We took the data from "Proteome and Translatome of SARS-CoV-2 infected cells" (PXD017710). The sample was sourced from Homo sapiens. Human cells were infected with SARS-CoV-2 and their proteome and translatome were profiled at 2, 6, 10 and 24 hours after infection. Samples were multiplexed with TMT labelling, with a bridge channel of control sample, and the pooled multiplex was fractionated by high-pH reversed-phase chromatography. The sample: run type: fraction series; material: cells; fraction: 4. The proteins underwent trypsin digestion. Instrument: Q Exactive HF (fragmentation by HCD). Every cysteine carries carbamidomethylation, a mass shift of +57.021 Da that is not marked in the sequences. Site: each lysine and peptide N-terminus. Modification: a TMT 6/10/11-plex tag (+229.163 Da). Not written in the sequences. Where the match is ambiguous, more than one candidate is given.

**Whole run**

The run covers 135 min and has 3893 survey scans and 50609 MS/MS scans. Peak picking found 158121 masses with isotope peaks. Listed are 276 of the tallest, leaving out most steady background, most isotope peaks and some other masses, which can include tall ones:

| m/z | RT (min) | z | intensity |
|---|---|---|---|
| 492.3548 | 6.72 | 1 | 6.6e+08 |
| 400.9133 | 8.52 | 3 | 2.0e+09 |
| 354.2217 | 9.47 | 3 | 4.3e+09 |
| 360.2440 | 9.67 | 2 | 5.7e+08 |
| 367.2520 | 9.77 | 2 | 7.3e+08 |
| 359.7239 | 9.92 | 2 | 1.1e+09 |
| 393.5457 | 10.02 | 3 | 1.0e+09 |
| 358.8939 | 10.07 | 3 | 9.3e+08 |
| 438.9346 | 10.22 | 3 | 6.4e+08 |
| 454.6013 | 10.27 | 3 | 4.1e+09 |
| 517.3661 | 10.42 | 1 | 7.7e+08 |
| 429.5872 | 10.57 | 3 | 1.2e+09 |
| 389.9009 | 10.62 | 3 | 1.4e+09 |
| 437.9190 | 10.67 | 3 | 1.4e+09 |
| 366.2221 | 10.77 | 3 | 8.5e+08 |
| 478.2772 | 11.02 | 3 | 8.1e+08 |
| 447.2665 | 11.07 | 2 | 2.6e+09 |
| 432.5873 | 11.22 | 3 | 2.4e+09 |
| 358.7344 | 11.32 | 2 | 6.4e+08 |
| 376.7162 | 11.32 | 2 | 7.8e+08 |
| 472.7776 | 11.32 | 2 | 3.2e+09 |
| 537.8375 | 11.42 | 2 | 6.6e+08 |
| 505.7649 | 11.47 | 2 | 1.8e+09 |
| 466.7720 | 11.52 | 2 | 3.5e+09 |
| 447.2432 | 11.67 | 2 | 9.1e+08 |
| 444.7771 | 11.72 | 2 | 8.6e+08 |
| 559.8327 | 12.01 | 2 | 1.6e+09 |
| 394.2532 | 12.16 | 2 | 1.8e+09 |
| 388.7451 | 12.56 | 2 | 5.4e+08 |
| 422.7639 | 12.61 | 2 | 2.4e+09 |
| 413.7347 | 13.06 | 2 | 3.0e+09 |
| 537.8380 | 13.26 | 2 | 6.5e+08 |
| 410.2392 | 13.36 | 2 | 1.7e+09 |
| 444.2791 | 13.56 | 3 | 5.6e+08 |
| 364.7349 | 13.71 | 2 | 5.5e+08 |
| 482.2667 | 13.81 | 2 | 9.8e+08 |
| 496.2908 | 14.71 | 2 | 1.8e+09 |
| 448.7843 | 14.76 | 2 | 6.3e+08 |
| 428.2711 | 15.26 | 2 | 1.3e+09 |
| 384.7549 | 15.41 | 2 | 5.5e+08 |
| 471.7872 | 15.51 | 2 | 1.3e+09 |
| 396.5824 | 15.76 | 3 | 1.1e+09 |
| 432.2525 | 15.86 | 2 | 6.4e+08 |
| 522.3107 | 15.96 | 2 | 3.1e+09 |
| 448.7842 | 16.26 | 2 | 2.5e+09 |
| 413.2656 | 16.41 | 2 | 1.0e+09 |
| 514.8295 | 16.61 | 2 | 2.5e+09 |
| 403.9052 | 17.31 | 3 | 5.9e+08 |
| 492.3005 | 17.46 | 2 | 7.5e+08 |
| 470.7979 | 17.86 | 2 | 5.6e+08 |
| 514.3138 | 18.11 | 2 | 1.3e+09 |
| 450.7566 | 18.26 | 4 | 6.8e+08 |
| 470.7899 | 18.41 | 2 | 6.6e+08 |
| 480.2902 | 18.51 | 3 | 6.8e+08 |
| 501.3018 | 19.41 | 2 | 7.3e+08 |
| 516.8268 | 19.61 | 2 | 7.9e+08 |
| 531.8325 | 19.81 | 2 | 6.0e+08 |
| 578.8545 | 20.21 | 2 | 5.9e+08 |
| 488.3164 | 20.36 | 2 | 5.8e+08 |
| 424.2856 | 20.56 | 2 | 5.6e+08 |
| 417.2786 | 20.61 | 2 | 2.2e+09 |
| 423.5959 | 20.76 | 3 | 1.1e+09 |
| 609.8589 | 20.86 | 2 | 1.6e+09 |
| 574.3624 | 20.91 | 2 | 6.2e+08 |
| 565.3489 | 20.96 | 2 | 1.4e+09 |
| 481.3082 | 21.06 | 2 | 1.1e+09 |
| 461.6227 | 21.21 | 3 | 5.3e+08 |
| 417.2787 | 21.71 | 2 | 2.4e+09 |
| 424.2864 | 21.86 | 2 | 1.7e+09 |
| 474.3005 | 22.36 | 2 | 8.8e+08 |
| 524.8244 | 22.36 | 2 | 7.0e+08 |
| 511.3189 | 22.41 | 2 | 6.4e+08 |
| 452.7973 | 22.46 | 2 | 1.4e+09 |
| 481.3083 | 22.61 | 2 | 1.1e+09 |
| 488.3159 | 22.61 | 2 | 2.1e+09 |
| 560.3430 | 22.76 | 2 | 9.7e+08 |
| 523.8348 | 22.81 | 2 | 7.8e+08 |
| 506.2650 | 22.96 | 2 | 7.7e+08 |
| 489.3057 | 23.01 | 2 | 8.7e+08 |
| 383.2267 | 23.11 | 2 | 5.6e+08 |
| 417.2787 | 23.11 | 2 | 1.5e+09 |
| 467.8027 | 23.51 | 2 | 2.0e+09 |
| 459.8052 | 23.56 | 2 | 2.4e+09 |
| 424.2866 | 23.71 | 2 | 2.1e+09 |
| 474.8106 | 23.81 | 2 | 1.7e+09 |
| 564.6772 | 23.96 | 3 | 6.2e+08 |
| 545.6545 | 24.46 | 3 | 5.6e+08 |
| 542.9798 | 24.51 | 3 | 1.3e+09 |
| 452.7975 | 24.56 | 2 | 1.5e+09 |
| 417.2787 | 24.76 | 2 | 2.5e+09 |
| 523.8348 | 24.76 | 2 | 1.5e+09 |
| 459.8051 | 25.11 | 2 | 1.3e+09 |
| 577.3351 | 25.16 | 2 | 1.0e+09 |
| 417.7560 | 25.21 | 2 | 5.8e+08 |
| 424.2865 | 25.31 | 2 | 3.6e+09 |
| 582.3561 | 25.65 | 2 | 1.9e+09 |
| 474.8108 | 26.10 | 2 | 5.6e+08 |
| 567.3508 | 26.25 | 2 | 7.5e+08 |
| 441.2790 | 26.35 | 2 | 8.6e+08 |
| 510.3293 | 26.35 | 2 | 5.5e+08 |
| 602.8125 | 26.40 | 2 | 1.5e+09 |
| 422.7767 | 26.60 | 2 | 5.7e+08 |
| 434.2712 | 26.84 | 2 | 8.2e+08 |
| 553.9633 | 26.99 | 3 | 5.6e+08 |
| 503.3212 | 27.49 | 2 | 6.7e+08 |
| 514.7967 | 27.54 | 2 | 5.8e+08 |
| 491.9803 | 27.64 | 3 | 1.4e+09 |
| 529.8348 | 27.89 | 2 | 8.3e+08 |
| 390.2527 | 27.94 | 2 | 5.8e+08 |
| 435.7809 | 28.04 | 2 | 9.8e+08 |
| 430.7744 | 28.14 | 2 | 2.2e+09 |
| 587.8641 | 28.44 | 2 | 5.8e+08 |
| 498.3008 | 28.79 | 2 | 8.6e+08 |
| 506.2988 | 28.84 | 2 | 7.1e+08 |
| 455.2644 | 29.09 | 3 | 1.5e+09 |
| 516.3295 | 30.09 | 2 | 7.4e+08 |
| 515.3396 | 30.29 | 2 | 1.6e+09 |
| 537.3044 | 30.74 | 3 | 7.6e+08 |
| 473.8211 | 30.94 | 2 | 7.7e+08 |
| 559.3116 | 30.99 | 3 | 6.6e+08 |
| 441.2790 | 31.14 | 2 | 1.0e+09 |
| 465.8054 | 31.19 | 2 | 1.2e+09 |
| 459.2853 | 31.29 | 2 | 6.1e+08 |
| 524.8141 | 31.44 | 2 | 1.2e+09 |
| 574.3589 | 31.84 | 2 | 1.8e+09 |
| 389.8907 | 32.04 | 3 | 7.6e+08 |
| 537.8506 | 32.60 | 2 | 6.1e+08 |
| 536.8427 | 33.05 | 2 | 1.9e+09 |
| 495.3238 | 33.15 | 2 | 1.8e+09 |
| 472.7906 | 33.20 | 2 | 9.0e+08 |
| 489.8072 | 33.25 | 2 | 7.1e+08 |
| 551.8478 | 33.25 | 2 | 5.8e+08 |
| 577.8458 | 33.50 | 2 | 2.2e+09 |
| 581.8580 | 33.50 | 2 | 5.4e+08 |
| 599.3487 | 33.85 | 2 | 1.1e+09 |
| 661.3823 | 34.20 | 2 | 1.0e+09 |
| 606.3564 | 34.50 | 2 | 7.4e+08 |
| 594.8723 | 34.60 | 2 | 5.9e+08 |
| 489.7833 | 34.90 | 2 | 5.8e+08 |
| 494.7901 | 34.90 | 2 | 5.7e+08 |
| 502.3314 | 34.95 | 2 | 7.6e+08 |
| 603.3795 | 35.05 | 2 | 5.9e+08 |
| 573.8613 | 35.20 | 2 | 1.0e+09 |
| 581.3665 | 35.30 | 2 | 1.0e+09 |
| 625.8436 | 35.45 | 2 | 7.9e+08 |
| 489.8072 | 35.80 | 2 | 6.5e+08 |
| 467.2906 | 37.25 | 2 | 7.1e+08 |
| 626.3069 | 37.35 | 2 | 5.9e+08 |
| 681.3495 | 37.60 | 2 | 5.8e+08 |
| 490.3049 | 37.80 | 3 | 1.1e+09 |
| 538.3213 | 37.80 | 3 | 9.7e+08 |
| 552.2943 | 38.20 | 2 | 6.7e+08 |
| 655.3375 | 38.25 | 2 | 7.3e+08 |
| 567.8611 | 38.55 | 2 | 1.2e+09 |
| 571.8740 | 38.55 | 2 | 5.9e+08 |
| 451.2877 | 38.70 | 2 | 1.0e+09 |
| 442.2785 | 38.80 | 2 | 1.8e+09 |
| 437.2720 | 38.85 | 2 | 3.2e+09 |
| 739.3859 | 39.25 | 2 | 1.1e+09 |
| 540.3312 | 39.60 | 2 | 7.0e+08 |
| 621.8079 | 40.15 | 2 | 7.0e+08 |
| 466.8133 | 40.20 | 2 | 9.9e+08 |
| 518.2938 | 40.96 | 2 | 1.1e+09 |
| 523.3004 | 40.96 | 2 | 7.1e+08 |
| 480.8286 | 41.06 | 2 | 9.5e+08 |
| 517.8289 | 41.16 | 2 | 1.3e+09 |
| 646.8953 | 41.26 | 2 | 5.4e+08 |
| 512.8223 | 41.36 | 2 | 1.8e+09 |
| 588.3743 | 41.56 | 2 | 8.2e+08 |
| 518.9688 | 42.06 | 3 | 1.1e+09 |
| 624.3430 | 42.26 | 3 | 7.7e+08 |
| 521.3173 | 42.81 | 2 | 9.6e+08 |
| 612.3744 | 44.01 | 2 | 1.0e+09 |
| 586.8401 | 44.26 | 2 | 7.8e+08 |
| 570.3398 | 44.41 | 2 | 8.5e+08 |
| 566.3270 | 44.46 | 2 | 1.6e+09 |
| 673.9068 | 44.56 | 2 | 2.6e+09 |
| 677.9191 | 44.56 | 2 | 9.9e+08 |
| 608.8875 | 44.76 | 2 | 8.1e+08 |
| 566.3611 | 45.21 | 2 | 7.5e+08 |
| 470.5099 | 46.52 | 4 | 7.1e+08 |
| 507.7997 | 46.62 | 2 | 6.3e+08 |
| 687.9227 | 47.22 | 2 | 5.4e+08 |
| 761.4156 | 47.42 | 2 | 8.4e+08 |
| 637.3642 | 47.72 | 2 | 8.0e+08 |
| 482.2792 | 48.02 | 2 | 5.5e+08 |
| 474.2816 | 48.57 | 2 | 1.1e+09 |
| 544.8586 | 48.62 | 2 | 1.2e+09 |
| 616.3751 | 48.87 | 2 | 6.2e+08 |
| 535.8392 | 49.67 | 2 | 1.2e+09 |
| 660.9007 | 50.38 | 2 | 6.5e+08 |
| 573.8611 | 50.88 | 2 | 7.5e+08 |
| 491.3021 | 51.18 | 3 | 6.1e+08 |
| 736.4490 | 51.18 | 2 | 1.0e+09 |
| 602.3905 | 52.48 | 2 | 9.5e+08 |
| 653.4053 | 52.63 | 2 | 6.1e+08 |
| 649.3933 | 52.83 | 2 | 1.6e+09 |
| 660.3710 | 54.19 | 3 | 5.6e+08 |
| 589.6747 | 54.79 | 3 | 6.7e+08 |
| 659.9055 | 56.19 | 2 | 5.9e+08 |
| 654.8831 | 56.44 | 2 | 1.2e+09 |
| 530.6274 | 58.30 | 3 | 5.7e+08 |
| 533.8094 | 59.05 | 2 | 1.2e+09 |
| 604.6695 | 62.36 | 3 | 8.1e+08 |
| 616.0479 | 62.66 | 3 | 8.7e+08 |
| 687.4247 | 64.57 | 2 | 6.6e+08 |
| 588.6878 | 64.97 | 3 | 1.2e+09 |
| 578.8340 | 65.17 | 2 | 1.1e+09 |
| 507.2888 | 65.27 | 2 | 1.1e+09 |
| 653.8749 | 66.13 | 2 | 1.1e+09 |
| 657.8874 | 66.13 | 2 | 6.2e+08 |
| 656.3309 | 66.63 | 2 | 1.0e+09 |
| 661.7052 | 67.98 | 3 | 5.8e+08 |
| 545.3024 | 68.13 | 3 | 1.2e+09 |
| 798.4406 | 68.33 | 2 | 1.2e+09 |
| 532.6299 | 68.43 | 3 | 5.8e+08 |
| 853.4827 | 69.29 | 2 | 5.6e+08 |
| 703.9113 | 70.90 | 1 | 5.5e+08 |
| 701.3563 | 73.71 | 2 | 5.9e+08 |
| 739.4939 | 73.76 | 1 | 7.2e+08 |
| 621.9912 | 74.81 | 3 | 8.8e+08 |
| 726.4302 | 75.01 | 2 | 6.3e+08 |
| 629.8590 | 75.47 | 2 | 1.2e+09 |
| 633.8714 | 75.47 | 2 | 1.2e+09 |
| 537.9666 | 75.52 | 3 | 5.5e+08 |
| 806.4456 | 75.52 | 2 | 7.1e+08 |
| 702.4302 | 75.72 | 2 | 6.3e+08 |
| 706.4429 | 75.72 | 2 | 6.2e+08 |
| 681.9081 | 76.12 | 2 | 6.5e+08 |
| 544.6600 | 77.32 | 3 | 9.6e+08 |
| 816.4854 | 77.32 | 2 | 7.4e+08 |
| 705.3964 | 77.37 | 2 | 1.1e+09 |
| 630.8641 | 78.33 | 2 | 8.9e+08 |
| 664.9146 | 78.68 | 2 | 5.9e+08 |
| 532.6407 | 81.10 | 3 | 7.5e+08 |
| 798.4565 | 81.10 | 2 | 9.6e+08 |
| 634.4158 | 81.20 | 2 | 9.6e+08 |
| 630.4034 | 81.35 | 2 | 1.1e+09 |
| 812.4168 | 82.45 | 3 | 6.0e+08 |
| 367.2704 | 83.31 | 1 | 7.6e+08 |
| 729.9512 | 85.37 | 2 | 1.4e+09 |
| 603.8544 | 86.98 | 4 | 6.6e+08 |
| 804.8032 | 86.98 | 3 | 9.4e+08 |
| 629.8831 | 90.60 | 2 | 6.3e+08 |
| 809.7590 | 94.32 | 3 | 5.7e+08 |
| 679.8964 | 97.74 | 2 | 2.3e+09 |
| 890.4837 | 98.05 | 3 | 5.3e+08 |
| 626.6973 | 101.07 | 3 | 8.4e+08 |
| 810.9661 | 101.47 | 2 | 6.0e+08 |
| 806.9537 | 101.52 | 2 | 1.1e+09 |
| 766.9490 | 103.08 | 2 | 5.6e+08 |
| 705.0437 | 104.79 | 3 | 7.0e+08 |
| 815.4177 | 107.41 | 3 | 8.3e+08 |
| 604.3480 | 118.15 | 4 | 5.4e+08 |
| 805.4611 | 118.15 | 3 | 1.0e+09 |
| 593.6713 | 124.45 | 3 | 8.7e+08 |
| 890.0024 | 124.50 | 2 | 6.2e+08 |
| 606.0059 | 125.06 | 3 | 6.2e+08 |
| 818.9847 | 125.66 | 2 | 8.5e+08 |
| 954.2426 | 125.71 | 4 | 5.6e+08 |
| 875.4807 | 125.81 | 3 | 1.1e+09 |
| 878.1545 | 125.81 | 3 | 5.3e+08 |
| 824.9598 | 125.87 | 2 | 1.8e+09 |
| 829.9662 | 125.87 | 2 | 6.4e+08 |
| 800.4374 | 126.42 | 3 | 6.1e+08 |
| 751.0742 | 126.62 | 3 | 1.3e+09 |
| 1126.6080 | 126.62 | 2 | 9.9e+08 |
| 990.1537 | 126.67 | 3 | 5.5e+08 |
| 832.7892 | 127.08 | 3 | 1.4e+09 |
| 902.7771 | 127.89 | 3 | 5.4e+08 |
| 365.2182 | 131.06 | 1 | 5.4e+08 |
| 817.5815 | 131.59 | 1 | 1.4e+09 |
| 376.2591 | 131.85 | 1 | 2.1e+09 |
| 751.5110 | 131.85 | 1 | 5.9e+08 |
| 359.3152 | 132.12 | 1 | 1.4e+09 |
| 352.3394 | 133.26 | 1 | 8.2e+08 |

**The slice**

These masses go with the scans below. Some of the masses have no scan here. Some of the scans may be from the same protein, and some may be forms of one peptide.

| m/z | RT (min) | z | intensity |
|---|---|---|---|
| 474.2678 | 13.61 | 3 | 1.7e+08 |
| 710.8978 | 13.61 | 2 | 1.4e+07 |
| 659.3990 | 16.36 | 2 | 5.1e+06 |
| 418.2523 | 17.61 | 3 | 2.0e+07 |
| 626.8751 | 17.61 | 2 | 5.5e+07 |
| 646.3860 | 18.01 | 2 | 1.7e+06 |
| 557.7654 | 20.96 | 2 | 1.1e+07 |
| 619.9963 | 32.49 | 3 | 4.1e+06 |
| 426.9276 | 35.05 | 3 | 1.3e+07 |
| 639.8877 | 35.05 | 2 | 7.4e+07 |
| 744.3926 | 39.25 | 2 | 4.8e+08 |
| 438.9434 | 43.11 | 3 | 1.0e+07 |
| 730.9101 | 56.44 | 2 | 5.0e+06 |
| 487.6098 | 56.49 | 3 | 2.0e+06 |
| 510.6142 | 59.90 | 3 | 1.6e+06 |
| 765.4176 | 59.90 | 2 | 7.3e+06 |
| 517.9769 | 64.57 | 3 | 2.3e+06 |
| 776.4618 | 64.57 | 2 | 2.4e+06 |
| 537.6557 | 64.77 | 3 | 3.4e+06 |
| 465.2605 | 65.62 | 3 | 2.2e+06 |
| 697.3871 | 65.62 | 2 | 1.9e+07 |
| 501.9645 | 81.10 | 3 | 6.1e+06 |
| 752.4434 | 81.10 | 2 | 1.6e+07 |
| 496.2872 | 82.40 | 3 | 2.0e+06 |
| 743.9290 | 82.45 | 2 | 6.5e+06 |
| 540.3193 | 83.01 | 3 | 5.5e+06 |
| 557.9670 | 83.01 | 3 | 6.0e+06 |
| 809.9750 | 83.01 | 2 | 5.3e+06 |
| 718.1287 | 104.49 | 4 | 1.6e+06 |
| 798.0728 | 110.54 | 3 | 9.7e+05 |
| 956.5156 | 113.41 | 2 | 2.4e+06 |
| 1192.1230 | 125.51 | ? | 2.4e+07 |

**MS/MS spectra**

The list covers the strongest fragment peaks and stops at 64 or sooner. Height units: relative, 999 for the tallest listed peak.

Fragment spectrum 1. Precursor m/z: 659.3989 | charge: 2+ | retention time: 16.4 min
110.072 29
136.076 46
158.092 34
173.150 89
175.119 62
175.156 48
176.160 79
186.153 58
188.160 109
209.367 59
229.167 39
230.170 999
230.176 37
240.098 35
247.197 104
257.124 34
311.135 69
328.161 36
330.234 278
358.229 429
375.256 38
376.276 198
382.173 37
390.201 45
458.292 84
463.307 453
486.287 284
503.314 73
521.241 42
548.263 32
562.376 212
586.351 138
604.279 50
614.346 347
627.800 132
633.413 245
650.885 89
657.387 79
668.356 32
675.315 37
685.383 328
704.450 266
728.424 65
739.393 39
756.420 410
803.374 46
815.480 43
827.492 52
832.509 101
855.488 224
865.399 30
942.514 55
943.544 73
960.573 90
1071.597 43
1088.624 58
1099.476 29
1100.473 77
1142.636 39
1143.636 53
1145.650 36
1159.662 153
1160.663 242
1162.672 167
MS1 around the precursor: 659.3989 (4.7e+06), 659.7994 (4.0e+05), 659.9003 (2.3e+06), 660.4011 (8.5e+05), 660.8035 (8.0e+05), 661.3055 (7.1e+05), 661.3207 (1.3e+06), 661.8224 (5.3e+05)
Assigned peaks: y1 376.276; y2 463.307; y3 562.376; y4 633.413; y5 704.450; y6 832.509; y7 960.573; b1 358.229; b2 486.287; b3 614.346; b4 685.383; b5 756.420; b6 855.488; b7 942.514; y6-17 815.480; y7-17 943.544; b4-17 668.356; b5-17 739.393; a1 330.234; a2 458.292; a3 586.351; a4 657.387; a5 728.424; a6 827.492; precursor-17^2 650.885; QQ internal 257.124; QQA internal 328.161; intact tag 230.170
Top hit: QQQAAVSK
Conf.: firm, 99%
Also possible: none
Source protein: Syndetin (VPS50, Q96JG6)

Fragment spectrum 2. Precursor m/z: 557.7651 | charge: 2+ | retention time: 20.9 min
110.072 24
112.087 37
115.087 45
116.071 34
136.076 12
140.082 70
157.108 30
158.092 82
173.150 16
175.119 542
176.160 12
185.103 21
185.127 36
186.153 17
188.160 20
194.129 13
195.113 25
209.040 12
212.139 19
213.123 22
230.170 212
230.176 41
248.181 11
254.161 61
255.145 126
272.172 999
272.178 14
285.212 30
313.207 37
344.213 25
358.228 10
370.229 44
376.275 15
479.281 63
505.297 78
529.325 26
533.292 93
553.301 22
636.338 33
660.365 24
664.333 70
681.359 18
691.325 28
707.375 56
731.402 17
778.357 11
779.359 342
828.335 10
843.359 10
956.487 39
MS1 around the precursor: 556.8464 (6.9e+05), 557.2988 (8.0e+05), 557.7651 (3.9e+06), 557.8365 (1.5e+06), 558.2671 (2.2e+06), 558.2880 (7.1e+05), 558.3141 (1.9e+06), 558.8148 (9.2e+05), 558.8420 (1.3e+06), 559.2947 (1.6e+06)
Assigned peaks: y1 175.119; y2 272.172; b5 843.359; y1-18 157.108; y1-17 158.092; y2-18 254.161; y2-17 255.145; b2-64 370.229; b3-64 533.292; b4-64 664.333; b5-64 779.359; Imm-R-17 112.087; Imm-Y 136.076; intact tag 230.170
Top hit: M[Oxidation]GYMDPR
Conf.: tentative, 60%
Also possible: MGYM[Oxidation]DPR (speculative, 30%)
Source protein: Splicing factor, proline- and glutamine-rich (SFPQ, P23246)

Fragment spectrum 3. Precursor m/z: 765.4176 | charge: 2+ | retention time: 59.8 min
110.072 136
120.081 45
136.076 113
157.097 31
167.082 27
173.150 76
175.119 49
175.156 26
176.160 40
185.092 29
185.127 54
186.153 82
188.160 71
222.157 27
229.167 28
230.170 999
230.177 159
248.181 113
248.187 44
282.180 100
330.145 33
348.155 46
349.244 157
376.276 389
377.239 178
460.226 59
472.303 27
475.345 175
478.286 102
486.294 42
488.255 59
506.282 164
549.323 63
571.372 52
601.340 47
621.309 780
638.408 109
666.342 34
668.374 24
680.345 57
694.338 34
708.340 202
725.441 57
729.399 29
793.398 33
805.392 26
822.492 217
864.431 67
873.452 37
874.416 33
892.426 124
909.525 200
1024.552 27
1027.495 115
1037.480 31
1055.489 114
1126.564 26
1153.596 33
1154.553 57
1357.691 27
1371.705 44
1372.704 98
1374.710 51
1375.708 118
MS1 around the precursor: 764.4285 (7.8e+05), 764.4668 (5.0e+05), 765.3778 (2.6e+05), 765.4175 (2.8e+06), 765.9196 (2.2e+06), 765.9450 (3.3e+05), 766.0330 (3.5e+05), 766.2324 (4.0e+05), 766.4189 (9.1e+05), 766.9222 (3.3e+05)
Assigned peaks: y1 376.276; y2 475.345; y3 638.408; y4 725.441; y5 822.492; y6 909.525; y7 1024.552; y8 1153.596; b1 377.239; b2 506.282; b3 621.309; b4 708.340; b5 805.392; b6 892.426; b7 1055.489; b8 1154.553; b6-18 874.416; b7-18 1037.480; a1 349.244; a2 478.286; a4 680.345; a6 864.431; a7 1027.495; a8 1126.564; SP-28 internal 157.097; SP-18 internal 167.082; SP internal 185.092; PSY-18 internal 330.145; PSY internal 348.155; Imm-F 120.081; Imm-Y 136.076; intact tag 230.170
Top hit: FEDSPSYVK
Conf.: firm, 99%
Also possible: none
Source protein: SWI/SNF-related matrix-associated actin-dependent regulator of chromatin subfamily A member 5 (SMARCA5, O60264)

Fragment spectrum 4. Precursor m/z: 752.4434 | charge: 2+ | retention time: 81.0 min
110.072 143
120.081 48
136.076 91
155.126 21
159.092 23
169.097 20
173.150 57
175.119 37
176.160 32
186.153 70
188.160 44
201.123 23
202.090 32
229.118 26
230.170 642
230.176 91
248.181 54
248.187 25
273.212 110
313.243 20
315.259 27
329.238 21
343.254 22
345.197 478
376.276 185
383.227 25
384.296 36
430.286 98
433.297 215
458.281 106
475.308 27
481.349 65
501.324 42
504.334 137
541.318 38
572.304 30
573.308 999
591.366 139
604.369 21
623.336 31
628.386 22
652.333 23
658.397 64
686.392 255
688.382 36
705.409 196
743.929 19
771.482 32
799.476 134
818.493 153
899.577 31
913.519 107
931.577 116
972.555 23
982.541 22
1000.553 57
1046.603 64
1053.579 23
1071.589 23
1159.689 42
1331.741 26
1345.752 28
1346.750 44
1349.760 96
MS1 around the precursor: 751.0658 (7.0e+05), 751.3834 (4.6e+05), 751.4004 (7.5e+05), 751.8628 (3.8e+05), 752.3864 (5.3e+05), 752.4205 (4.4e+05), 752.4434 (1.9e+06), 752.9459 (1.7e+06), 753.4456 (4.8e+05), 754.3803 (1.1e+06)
Assigned peaks: y1 376.276; y2 433.297; y3 504.334; y4 591.366; y5 705.409; y6 818.493; y7 931.577; y8 1046.603; y9 1159.689; b1 345.197; b2 458.281; b3 573.308; b4 686.392; b5 799.476; b6 913.519; b7 1000.553; b8 1071.589; y5-17 688.382; b7-18 982.541; b8-18 1053.579; a2 430.286; a4 658.397; a5 771.482; a7 972.555; precursor-17^2 743.929; ID-28 internal 201.123; ID internal 229.118; intact tag 230.170
Top hit: DIDILNSAGK
Conf.: firm, 99%
Also possible: none
Source protein: SWI/SNF-related matrix-associated actin-dependent regulator of chromatin subfamily A member 5 (SMARCA5, O60264)

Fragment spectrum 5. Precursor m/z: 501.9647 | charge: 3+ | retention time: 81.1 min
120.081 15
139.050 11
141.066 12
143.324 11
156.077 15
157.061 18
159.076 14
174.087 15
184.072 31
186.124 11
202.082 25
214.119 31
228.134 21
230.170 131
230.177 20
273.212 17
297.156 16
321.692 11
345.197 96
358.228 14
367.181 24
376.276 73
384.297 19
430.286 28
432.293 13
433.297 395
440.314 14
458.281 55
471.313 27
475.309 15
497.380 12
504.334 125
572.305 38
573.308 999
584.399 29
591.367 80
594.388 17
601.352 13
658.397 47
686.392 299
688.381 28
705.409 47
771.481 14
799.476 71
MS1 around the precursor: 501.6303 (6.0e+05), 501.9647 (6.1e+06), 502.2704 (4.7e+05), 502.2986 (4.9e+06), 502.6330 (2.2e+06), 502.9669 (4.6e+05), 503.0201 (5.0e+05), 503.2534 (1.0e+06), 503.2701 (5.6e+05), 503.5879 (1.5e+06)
The same neutral mass as scan 4, in a different charge state and at about the same time. Shared peaks include that scan's b3, b4, b5, y1, y2, y3, y4 and y5.
Assigned peaks: y1 376.276; y2 433.297; y3 504.334; y4 591.367; y5 705.409; b1 345.197; b2 458.281; b3 573.308; b4 686.392; b5 799.476; y5-17 688.381; a2 430.286; a4 658.397; a5 771.481; SA-18 internal 141.066; SA internal 159.076; NS-28 internal 174.087; NS-18 internal 184.072; NS internal 202.082; LN internal 228.134; intact tag 230.170
Top hit: DIDILNSAGK
Conf.: firm, 99%
Also possible: none
Source protein: SWI/SNF-related matrix-associated actin-dependent regulator of chromatin subfamily A member 5 (SMARCA5, O60264)

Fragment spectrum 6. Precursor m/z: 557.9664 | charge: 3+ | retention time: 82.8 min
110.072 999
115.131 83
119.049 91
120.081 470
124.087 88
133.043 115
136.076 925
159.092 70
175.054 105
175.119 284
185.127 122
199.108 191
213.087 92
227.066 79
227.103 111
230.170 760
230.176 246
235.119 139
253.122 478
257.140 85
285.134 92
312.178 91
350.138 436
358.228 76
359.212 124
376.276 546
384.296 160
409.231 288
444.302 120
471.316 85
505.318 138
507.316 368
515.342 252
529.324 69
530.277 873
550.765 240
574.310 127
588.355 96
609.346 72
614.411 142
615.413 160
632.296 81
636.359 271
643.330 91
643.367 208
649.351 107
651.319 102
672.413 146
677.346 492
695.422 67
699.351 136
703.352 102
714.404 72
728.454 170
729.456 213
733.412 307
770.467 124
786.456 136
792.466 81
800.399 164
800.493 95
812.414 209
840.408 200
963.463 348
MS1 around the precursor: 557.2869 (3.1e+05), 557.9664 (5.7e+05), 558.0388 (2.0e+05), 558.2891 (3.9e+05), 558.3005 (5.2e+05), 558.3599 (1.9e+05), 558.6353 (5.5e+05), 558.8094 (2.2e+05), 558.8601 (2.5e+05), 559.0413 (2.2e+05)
Assigned peaks: y1 376.276; y2 507.316; y3 636.359; y4 733.412; b1 358.228; b3 530.277; b4 677.346; b5 840.408; a4 649.351; a5 812.414; Imm-F 120.081; Imm-Y 136.076; intact tag 230.170
Top hit: QGDFYVPEMK
Conf.: firm, 99%
Also possible: none
Source protein: Testis-expressed protein 264 (TEX264, Q9Y6I9)

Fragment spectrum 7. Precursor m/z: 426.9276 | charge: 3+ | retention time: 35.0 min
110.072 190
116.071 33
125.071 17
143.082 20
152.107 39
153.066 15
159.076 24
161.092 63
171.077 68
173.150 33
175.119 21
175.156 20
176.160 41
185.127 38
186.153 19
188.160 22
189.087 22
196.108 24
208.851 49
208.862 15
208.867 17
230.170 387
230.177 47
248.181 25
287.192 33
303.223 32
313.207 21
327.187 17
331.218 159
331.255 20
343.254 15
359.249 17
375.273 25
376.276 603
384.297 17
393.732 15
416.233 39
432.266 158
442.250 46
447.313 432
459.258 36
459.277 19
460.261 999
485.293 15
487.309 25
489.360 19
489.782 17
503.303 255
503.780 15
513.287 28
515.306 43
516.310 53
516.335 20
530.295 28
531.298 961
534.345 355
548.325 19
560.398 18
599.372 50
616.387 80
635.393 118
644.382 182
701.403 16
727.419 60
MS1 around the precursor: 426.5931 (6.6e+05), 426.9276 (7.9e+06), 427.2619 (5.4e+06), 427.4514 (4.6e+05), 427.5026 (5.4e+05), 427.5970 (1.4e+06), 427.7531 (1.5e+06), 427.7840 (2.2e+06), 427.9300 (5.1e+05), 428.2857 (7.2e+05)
Assigned peaks: y1 376.276; y2 447.313; y3 534.345; y4 635.393; b1 331.218; b2 460.261; b3 531.298; b4 644.382; y1-17 359.249; y3-18 516.335; b2-18 442.250; b3-18 513.287; b5-18 727.419; a1 303.223; a2 432.266; a3 503.303; a4 616.387; SA internal 159.076; TS-28 internal 161.092; TS-18 internal 171.077; AL internal 185.127; TS internal 189.087; intact tag 230.170
Top hit: TEALTSAK
Conf.: firm, 99%
Also possible: none
Source protein: Gelsolin (GSN, P06396)

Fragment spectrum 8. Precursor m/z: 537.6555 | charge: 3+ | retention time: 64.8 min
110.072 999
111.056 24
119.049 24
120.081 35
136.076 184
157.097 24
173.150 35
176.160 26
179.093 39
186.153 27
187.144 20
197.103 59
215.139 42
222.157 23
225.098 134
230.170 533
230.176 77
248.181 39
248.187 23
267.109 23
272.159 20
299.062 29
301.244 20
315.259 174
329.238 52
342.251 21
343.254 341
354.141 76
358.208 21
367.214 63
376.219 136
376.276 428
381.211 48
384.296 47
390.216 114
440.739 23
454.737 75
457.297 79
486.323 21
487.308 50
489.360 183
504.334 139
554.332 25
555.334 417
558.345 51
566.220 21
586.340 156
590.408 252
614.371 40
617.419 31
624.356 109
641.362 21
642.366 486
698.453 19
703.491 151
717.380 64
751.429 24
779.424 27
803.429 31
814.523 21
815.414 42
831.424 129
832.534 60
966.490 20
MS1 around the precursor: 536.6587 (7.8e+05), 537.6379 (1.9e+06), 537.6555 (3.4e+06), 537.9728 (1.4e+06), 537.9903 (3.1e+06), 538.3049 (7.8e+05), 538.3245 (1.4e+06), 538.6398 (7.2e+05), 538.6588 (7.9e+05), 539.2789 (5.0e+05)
Assigned peaks: y1 376.276; y2 489.360; y3 590.408; y4 703.491; y5 832.534; b1 343.254; b3 555.334; b4 642.366; b5 779.424; b5^2 390.216; b6^2 454.737; y5-18 814.523; b4-18 624.356; b5-18^2 381.211; a1 315.259; a4 614.371; a5 751.429; IT-28 internal 187.144; SH-28 internal 197.103; IT internal 215.139; SH internal 225.098; HE internal 267.109; SHE internal 354.141; PDSHE internal 566.220; Imm-H 110.072; intact tag 230.170
Top hit: IPDSHEITLK
Conf.: firm, 99%
Also possible: none
Source protein: WD repeat-containing protein 70 (WDR70, Q9NW82)

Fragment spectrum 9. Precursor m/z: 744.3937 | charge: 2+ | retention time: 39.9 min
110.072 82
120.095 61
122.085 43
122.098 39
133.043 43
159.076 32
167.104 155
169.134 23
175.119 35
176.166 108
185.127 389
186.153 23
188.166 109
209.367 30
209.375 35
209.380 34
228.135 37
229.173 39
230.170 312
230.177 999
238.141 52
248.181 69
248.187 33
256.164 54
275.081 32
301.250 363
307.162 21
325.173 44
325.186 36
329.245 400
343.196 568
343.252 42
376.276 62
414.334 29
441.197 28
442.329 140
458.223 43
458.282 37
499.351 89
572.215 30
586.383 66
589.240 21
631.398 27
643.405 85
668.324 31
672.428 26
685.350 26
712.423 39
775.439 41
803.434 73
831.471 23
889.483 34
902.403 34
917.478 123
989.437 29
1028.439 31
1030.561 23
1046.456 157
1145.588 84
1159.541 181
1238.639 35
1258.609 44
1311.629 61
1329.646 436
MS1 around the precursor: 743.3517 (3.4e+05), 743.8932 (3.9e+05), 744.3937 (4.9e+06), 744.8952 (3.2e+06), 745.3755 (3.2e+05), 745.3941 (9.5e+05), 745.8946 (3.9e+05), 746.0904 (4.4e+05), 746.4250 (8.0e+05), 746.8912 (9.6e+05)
Assigned peaks: no ion series assigned
Top hit: no peptide assigned

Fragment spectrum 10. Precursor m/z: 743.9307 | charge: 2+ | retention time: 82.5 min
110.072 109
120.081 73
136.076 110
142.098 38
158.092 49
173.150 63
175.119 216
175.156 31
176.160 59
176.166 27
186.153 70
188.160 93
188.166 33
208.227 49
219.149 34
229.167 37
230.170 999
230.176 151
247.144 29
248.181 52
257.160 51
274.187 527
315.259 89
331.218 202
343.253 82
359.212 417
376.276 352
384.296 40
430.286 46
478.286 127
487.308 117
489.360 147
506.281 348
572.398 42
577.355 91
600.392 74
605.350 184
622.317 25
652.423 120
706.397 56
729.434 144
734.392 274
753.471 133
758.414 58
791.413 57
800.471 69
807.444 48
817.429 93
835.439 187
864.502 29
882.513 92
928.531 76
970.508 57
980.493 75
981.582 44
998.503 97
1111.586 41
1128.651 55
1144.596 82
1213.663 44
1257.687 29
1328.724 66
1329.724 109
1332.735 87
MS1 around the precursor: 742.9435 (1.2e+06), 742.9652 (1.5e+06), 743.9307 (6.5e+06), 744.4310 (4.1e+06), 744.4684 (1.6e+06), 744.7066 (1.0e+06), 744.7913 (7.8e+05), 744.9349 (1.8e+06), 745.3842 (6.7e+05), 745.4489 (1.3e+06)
Assigned peaks: y1 376.276; y2 489.360; y3 652.423; y4 753.471; y5 882.513; y6 981.582; y7 1128.651; b1 359.212; b2 506.281; b3 605.350; b4 734.392; b5 835.439; b6 998.503; b7 1111.586; y5-18 864.502; b5-18 817.429; b6-18 980.493; a1 331.218; a2 478.286; a3 577.355; a4 706.397; a5 807.444; a6 970.508; FV-28 internal 219.149; FV internal 247.144; Imm-F 120.081; Imm-Y 136.076; intact tag 230.170
Top hit: EFVETYIK
Conf.: firm, 99%
Also possible: none
Source protein: Syndetin (VPS50, Q96JG6)

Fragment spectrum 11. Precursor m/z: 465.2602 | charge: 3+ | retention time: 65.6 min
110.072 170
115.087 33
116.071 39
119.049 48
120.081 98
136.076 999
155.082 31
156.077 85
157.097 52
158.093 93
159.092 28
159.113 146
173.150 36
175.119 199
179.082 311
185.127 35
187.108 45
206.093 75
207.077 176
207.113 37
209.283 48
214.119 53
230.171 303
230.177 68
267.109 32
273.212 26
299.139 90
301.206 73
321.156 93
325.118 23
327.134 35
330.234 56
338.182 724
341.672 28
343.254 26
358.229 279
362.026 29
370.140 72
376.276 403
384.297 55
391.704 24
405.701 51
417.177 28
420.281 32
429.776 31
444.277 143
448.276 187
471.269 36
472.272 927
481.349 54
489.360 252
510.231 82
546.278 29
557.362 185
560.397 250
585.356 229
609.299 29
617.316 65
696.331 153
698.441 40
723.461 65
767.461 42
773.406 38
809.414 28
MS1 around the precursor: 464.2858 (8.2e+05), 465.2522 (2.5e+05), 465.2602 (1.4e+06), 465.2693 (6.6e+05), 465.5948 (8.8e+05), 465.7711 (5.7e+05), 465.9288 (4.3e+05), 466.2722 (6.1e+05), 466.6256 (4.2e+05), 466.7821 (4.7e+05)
Assigned peaks: y1 175.119; y2 338.182; y4 510.231; y5 609.299; y6 696.331; y7 809.414; b1 358.229; b2 472.272; b3 585.356; b4 698.441; y1-17 158.093; y2-17 321.156; b5-18 767.461; a1 330.234; a2 444.277; a3 557.362; VG internal 157.097; SV-28 internal 159.113; SV internal 187.108; Imm-Y 136.076; intact tag 230.171
Top hit: QNLLSVGDYR
Conf.: firm, 99%
Also possible: none
Source protein: SWI/SNF-related matrix-associated actin-dependent regulator of chromatin subfamily A member 5 (SMARCA5, O60264)

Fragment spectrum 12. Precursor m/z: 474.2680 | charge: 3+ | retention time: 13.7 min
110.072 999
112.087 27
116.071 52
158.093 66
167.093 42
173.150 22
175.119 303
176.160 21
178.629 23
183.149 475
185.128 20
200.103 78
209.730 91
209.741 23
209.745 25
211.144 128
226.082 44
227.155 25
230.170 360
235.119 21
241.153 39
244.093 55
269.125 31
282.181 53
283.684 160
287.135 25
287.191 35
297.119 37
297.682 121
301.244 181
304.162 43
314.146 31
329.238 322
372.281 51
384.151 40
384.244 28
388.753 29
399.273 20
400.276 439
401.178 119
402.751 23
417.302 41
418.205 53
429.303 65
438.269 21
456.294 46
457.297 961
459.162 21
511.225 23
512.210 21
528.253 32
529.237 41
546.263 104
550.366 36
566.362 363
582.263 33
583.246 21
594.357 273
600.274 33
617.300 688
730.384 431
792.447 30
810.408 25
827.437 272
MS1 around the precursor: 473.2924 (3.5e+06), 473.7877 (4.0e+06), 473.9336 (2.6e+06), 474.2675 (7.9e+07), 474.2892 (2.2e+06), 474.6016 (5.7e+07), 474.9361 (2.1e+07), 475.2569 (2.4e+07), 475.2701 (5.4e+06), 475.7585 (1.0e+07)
Assigned peaks: y1 175.119; y2 304.162; y3 418.205; y4 546.263; y5 617.300; y6 730.384; y7 827.437; b1 329.238; b2 400.276; b3 457.297; b4 594.357; b4^2 297.682; b6^2 402.751; b7^2 438.269; y1-17 158.093; y2-17 287.135; y3-17 401.178; y4-18 528.253; y4-17 529.237; y5-17 600.274; y7-17 810.408; a1 301.244; a2 372.281; a3 429.303; a4 566.362; PL-28 internal 183.149; LA internal 185.128; AQ internal 200.103; PL internal 211.144; NE-18 internal 226.082; HP internal 235.119; NE internal 244.093; PLA internal 282.181; AQN internal 314.146; Imm-H 110.072; Imm-R-17 112.087; intact tag 230.170
Top hit: VAGHPLAQNER
Conf.: firm, 99%
Also possible: none
Source protein: Sorting nexin-3 (SNX3, O60493)

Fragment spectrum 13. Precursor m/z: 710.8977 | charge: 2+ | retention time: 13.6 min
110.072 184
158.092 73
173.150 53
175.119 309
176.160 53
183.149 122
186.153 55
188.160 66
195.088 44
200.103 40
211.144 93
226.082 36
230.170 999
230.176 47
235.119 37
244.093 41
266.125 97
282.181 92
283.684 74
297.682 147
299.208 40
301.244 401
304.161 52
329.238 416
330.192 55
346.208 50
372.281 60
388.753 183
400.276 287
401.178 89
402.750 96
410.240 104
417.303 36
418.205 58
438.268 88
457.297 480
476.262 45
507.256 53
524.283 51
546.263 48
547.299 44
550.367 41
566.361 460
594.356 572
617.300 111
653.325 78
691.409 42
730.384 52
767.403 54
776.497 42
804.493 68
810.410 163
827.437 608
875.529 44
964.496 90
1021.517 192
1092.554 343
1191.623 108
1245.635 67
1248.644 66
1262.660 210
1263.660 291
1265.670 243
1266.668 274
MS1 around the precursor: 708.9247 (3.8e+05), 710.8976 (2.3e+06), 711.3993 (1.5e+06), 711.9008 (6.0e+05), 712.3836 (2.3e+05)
Same neutral mass as scan 12, in a different charge state and at about the same time. The peaks in common include that scan's b7^2, y1, y2, y3, y4, y5, y6 and y7.
Assigned peaks: y1 175.119; y2 304.161; y3 418.205; y4 546.263; y5 617.300; y6 730.384; y7 827.437; y8 964.496; y9 1021.517; y10 1092.554; b1 329.238; b2 400.276; b3 457.297; b4 594.356; b5 691.409; b5^2 346.208; b6 804.493; b6^2 402.750; b7 875.529; b7^2 438.268; y1-17 158.092; y3-17 401.178; y7-17 810.410; a1 301.244; a2 372.281; a4 566.361; a6 776.497; PL-28 internal 183.149; GH internal 195.088; AQ internal 200.103; PL internal 211.144; NE-18 internal 226.082; HP internal 235.119; NE internal 244.093; AGH internal 266.125; PLA internal 282.181; PLAQ internal 410.240; PLAQN internal 524.283; PLAQNE internal 653.325; Imm-H 110.072; intact tag 230.170
Top hit: VAGHPLAQNER
Conf.: firm, 99%
Also possible: none
Source protein: Sorting nexin-3 (SNX3, O60493)

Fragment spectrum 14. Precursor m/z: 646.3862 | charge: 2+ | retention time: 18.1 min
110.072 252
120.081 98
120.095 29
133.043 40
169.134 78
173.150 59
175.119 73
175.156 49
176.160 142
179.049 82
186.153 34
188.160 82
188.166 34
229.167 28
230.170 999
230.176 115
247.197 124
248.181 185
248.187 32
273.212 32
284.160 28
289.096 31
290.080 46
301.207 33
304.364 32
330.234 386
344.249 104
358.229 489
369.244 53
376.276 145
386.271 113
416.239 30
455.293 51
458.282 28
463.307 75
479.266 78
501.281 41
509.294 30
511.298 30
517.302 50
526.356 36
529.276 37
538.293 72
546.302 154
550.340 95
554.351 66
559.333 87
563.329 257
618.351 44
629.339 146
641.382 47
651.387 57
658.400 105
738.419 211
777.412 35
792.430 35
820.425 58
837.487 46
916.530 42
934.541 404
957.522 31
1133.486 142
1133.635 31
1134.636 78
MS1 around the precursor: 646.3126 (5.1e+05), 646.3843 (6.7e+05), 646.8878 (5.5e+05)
Assigned peaks: y1 376.276; y2 463.307; y3 550.340; y4 651.387; y5 738.419; y6 837.487; y7 934.541; b1 358.229; b3 554.351; b4 641.382; y7-18 916.530; a1 330.234; a3 526.356; PVS internal 284.160; intact tag 230.170
Top hit: QPVSTSSK
Conf.: firm, 99%
Also possible: none
Source protein: Syndetin (VPS50, Q96JG6)

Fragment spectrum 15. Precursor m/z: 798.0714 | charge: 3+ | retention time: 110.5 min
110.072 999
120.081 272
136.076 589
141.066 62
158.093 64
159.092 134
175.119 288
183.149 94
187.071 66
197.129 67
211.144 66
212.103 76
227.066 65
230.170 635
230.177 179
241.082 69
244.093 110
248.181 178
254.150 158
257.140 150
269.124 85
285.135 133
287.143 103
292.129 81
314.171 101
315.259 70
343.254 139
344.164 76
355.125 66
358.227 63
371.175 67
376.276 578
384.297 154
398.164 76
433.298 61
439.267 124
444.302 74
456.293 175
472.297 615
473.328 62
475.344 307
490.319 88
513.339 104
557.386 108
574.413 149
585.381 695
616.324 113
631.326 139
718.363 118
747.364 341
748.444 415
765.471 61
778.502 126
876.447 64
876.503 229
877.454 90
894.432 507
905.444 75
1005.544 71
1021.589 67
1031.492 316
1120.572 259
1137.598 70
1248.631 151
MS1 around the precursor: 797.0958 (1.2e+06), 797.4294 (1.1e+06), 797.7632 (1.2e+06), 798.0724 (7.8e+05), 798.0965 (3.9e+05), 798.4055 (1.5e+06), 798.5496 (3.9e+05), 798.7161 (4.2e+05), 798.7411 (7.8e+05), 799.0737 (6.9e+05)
Assigned peaks: y1 175.119; y4 456.293; y5 616.324; y6 747.364; y7 894.432; y8 1031.492; b1 343.254; b2 472.297; b3 585.381; b4 748.444; b5 876.503; b6 1005.544; b7 1120.572; b8 1248.631; y1-17 158.093; y4-17 439.267; a1 315.259; a2 444.302; a3 557.386; PL-28 internal 183.149; PL internal 211.144; DQ internal 244.093; HF-28 internal 257.140; HF internal 285.135; YQ internal 292.129; CPL internal 371.175; Imm-H 110.072; Imm-F 120.081; Imm-Y 136.076; intact tag 230.170
Top hit: LEIYQEDQIHFMCPLAR
Conf.: firm, 99%
Also possible: none
Source protein: Testis-expressed protein 264 (TEX264, Q9Y6I9)

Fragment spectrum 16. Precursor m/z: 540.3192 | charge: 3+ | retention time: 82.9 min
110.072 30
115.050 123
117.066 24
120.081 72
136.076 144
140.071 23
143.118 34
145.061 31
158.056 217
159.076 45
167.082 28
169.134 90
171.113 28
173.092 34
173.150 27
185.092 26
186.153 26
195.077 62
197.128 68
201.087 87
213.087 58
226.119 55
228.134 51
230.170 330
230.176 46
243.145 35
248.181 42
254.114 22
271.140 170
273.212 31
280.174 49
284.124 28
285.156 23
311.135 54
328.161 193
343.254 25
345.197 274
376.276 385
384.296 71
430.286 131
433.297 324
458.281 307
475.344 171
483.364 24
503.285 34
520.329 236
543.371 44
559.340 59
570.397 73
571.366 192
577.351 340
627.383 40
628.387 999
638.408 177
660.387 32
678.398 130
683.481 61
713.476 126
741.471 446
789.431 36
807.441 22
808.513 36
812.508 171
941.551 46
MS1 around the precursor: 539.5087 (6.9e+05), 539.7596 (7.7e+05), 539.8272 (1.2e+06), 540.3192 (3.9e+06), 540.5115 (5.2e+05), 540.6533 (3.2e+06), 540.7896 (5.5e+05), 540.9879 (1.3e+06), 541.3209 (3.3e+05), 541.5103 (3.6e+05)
Assigned peaks: y1 376.276; y2 433.297; y3 520.329; y4 577.351; y5 678.398; y6 807.441; b1 345.197; b2 458.281; b3 571.366; b4 628.387; b5 741.471; b6 812.508; b7 941.551; y4-18 559.340; y4-18^2 280.174; y5-18 660.387; y6-18 789.431; a2 430.286; a3 543.371; a5 713.476; GS-28 internal 117.066; IG-28 internal 143.118; GS internal 145.061; TG internal 159.076; IG internal 171.113; AE-28 internal 173.092; AE internal 201.087; intact tag 230.170
Top hit: DIIGLAETGSGK
Conf.: firm, 99%
Also possible: none
Source protein: Probable ATP-dependent RNA helicase DDX47 (DDX47, Q9H0S4)

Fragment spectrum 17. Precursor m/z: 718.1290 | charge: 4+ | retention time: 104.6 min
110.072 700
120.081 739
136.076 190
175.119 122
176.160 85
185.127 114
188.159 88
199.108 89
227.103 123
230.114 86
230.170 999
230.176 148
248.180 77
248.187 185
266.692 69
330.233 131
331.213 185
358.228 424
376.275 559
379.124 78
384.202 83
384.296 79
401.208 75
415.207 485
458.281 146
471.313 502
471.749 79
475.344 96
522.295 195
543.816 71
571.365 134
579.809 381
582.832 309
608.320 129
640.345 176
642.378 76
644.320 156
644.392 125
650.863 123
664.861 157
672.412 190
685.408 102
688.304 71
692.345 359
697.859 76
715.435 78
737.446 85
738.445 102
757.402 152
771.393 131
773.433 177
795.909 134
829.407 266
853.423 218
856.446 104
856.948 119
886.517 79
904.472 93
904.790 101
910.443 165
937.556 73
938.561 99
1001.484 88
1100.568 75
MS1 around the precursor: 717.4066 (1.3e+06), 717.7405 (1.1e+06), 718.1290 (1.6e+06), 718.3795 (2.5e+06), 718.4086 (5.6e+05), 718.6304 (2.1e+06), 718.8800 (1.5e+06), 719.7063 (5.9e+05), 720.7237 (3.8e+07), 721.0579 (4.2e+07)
Assigned peaks: y1 376.275; y2^2 266.692; y3^2 331.213; y7^2 582.832; y8^2 640.345; y9^2 697.859; y10^2 771.393; y12^2 856.446; b1 358.228; b2 471.313; b4 715.435; b7^2 522.295; b8^2 579.809; b9^2 608.320; b10^2 664.861; b12^2 795.909; b13^2 853.423; b14^2 910.443; y3-17 644.392; y4-17 773.433; y5-17 886.517; a1 330.233; PFRGDD internal 688.304; Imm-F 120.081; intact tag 230.170; y12^2 isotope 856.948
Top hit: QLPFRGDDGIFDDNFIEERK
Conf.: firm, 99%
Also possible: none
Source protein: Sorting nexin-3 (SNX3, O60493)

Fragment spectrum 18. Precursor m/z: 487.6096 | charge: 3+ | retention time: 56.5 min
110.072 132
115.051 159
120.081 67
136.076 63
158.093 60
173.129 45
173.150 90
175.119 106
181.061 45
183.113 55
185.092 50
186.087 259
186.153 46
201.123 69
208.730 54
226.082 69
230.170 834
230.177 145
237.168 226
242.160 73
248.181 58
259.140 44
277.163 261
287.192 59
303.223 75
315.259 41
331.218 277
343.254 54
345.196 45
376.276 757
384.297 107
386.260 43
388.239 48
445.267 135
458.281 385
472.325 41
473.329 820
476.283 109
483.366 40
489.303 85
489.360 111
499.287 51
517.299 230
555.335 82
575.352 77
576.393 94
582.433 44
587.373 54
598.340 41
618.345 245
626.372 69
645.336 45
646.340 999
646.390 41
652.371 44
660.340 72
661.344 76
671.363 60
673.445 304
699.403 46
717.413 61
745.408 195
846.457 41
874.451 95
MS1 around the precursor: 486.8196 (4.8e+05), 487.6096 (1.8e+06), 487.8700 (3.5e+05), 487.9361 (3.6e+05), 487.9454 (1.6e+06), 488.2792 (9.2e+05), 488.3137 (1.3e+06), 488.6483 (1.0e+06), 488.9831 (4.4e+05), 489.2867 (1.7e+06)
Assigned peaks: y1 376.276; y2 473.329; y2^2 237.168; y3 587.373; b1 331.218; b2 517.299; b3 646.340; b4 745.408; b5 874.451; b2-18 499.287; a1 303.223; a2 489.303; a3 618.345; a4 717.413; a5 846.457; intact tag 230.170
Top hit: TWEVENPK
Conf.: firm, 99%
Also possible: none
Source protein: WD repeat-containing protein 70 (WDR70, Q9NW82)

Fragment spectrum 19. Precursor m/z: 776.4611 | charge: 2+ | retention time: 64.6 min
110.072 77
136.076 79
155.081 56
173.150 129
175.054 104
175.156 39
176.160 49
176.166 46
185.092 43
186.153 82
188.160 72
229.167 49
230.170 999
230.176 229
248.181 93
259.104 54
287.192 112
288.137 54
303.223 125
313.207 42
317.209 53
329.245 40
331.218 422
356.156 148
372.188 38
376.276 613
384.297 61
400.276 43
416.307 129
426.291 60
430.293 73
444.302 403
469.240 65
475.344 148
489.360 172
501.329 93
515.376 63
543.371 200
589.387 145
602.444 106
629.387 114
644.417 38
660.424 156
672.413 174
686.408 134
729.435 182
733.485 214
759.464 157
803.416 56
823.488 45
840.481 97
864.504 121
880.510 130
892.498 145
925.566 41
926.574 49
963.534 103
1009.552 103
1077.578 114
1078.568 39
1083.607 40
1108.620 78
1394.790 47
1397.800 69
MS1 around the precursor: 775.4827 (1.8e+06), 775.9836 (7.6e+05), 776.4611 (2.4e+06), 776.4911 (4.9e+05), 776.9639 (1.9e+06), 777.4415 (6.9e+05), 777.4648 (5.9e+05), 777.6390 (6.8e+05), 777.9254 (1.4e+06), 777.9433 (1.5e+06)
Assigned peaks: y1 376.276; y2 475.344; y3 589.387; y4 660.424; y5 823.488; y6 880.510; y7 1009.552; y8 1108.620; b1 331.218; b2 444.302; b3 543.371; b4 672.413; b5 729.435; b6 892.498; b7 963.534; b8 1077.578; b2-18 426.291; a1 303.223; a2 416.307; a3 515.376; a4 644.417; a6 864.504; Imm-Y 136.076; intact tag 230.170
Top hit: TIVEGYANVK
Conf.: firm, 99%
Also possible: none
Source protein: Syndetin (VPS50, Q96JG6)

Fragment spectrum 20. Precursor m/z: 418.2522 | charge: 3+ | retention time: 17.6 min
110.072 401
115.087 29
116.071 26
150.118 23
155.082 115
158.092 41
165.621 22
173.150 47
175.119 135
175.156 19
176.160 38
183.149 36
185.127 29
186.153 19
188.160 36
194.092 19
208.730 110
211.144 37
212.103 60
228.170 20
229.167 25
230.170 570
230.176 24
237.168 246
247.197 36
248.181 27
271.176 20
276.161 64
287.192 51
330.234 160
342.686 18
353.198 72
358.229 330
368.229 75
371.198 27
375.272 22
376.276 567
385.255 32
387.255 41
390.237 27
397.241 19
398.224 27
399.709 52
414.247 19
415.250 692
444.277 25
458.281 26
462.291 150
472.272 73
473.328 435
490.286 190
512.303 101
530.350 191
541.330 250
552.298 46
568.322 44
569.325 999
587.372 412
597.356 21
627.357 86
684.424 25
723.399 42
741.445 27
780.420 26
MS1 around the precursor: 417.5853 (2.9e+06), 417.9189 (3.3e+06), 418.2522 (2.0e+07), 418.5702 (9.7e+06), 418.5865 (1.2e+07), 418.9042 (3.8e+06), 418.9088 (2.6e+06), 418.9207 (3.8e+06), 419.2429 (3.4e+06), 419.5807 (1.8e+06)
Assigned peaks: y1 376.276; y2 473.328; y2^2 237.168; y3 530.350; y4 587.372; y5 684.424; y6 741.445; b1 358.229; b2 415.250; b3 512.303; b4 569.325; b6 723.399; b7 780.420; b2-18 397.241; b2-17 398.224; b4-17 552.298; a1 330.234; a2 387.255; a4 541.330; GP internal 155.082; GPG internal 212.103; intact tag 230.170
Top hit: QGPGPGGPK
Conf.: firm, 99%
Also possible: none
Source protein: Splicing factor, proline- and glutamine-rich (SFPQ, P23246)

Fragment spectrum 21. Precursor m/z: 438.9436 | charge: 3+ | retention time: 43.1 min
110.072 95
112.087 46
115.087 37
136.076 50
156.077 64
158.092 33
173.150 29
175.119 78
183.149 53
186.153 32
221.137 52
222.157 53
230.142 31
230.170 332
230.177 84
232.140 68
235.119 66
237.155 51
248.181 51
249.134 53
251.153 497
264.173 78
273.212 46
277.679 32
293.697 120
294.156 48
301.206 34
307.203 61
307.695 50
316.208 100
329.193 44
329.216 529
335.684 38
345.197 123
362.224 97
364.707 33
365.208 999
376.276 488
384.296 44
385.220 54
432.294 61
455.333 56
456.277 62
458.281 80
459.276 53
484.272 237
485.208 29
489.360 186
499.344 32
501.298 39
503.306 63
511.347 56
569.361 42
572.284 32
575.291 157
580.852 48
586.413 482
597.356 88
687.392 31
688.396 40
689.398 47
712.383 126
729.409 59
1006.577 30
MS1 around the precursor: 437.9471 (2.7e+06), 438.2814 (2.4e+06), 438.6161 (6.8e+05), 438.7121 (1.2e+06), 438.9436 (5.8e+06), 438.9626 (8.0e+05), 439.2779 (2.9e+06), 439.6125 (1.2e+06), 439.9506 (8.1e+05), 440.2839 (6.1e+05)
Assigned peaks: y1 376.276; y2 489.360; y3 586.413; b1 345.197; b2 501.298; b2^2 251.153; b3^2 307.695; b4 729.409; b4^2 365.208; b2-17 484.272; b3-17 597.356; b4-17 712.383; RLD internal 385.220; Imm-R-17 112.087; intact tag 230.170
Top hit: DRLDPLK
Conf.: firm, 99%
Also possible: none
Source protein: WD repeat-containing protein 70 (WDR70, Q9NW82)

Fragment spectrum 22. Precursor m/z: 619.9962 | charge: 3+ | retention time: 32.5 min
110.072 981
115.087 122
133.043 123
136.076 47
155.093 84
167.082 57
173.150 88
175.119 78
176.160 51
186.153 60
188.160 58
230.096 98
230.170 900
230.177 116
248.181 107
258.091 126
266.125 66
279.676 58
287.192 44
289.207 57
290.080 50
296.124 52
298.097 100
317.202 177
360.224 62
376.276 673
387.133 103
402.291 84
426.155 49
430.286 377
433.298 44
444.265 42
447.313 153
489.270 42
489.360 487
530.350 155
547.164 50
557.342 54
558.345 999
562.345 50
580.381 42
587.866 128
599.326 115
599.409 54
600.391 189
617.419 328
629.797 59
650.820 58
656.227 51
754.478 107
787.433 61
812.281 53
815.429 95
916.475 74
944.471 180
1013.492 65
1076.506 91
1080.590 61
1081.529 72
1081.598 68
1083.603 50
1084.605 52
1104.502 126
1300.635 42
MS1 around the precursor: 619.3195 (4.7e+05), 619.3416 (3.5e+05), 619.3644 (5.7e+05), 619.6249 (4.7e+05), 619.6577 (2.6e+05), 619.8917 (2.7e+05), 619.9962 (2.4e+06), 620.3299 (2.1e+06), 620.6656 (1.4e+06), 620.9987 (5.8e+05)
Assigned peaks: y1 376.276; y2 489.360; y3 617.419; y4 754.478; y8 1300.635; y8^2 650.820; b1 317.202; b2 430.286; b3 558.345; b5 815.429; b6 944.471; b7 1104.502; y3-18 599.409; y3-17 600.391; a1 289.207; a2 402.291; a3 530.350; a5 787.433; a6 916.475; a7 1076.506; PC-28 internal 230.096; PC internal 258.091; HQ internal 266.125; CE internal 290.080; CH internal 298.097; PCE internal 387.133; CHQ internal 426.155; PCEC internal 547.164; PCECHQ internal 812.281; Imm-H 110.072; Imm-C(cam) 133.043; intact tag 230.170
Top hit: SLQPCECHQIK
Conf.: firm, 99%
Also possible: none
Source protein: WD repeat-containing protein 70 (WDR70, Q9NW82)

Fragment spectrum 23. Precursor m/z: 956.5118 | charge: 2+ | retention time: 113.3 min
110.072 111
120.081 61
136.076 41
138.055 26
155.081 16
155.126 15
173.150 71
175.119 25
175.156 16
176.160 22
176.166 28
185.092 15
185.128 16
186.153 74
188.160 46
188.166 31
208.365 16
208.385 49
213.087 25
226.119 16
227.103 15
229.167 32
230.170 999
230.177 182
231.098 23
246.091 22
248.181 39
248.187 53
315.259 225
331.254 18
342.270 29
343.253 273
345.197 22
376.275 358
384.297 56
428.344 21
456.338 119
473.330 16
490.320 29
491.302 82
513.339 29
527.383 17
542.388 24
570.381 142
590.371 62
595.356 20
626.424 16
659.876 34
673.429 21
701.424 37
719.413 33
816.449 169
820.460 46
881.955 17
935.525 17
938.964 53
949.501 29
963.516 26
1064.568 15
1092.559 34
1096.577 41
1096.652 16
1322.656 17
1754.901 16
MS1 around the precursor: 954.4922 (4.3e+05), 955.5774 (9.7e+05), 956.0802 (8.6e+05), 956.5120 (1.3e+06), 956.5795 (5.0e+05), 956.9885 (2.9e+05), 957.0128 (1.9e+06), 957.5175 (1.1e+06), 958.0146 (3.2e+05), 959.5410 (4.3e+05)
Assigned peaks: y1 376.275; y2 491.302; y3 590.371; y4 719.413; y5 820.460; y6 949.501; y7 1096.577; b1 343.253; b2 456.338; b3 570.381; b4 701.424; b5 816.449; b6 963.516; b7 1092.559; b9 1322.656; a1 315.259; a2 428.344; a3 542.388; a4 673.429; a6 935.525; a7 1064.568; ET-18 internal 213.087; ET internal 231.098; NM internal 246.091; Imm-F 120.081; intact tag 230.170
Top hit: ILNMDFETEVDK
Conf.: firm, 99%
Also possible: none
Source protein: Probable ATP-dependent RNA helicase DDX47 (DDX47, Q9H0S4)

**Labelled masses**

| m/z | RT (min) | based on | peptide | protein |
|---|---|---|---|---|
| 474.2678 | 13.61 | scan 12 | VAGHPLAQNER | SNX3 |
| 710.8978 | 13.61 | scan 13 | VAGHPLAQNER | SNX3 |
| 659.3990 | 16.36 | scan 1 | QQQAAVSK | VPS50 |
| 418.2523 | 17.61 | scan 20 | QGPGPGGPK | SFPQ |
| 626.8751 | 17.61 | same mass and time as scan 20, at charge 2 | QGPGPGGPK | SFPQ |
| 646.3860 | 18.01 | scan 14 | QPVSTSSK | VPS50 |
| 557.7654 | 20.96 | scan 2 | M[Oxidation]GYMDPR (site uncertain) | SFPQ |
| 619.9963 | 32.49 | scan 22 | SLQPCECHQIK | WDR70 |
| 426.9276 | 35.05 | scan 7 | TEALTSAK | GSN |
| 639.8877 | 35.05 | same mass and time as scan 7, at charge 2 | TEALTSAK | GSN |
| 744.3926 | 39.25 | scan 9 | unknown | - |
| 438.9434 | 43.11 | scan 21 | DRLDPLK | WDR70 |
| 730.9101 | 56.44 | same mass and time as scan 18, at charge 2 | TWEVENPK | WDR70 |
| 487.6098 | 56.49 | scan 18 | TWEVENPK | WDR70 |
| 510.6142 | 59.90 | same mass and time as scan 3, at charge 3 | FEDSPSYVK | SMARCA5 |
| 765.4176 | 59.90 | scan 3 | FEDSPSYVK | SMARCA5 |
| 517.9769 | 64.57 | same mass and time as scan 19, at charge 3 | TIVEGYANVK | VPS50 |
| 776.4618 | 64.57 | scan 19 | TIVEGYANVK | VPS50 |
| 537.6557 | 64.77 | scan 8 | IPDSHEITLK | WDR70 |
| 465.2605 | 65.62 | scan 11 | QNLLSVGDYR | SMARCA5 |
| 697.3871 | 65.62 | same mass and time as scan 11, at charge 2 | QNLLSVGDYR | SMARCA5 |
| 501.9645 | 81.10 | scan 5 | DIDILNSAGK | SMARCA5 |
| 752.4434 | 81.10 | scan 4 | DIDILNSAGK | SMARCA5 |
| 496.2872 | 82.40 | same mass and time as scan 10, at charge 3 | EFVETYIK | VPS50 |
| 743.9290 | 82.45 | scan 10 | EFVETYIK | VPS50 |
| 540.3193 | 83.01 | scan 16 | DIIGLAETGSGK | DDX47 |
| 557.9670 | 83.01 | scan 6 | QGDFYVPEMK | TEX264 |
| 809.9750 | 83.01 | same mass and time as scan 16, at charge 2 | DIIGLAETGSGK | DDX47 |
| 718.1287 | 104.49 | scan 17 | QLPFRGDDGIFDDNFIEERK | SNX3 |
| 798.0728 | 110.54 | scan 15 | LEIYQEDQIHFMCPLAR | TEX264 |
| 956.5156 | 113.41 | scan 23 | ILNMDFETEVDK | DDX47 |
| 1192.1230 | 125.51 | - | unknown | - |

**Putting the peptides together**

- Scans 1, 10, 14 and 19: 4 peptides of Syndetin (VPS50, Q96JG6). These scans cover residues 95-102, 502-509, 858-867 and 901-908 of its 964 residues.
- Scans 2 and 20: 2 peptides of Splicing factor, proline- and glutamine-rich (SFPQ, P23246). These scans cover residues 200-208 and 600-606 of its 707 residues.
- Scans 3, 4, 5 and 11: 3 peptides of SWI/SNF-related matrix-associated actin-dependent regulator of chromatin subfamily A member 5 (SMARCA5, O60264). These scans cover residues 133-142, 168-176 and 431-440 of its 1052 residues.
- Scans 6 and 15: 2 peptides of Testis-expressed protein 264 (TEX264, Q9Y6I9). These scans cover residues 170-196 of its 313 residues.
- Scans 8, 18, 21 and 22: 4 peptides of WD repeat-containing protein 70 (WDR70, Q9NW82). These scans cover residues 170-179, 223-233, 310-317 and 554-560 of its 654 residues.
- Scans 12, 13 and 17: 2 peptides of Sorting nexin-3 (SNX3, O60493). These scans cover residues 100-119 and 129-139 of its 162 residues.
- Scans 16 and 23: 2 peptides of Probable ATP-dependent RNA helicase DDX47 (DDX47, Q9H0S4). These scans cover residues 63-74 and 179-190 of its 455 residues.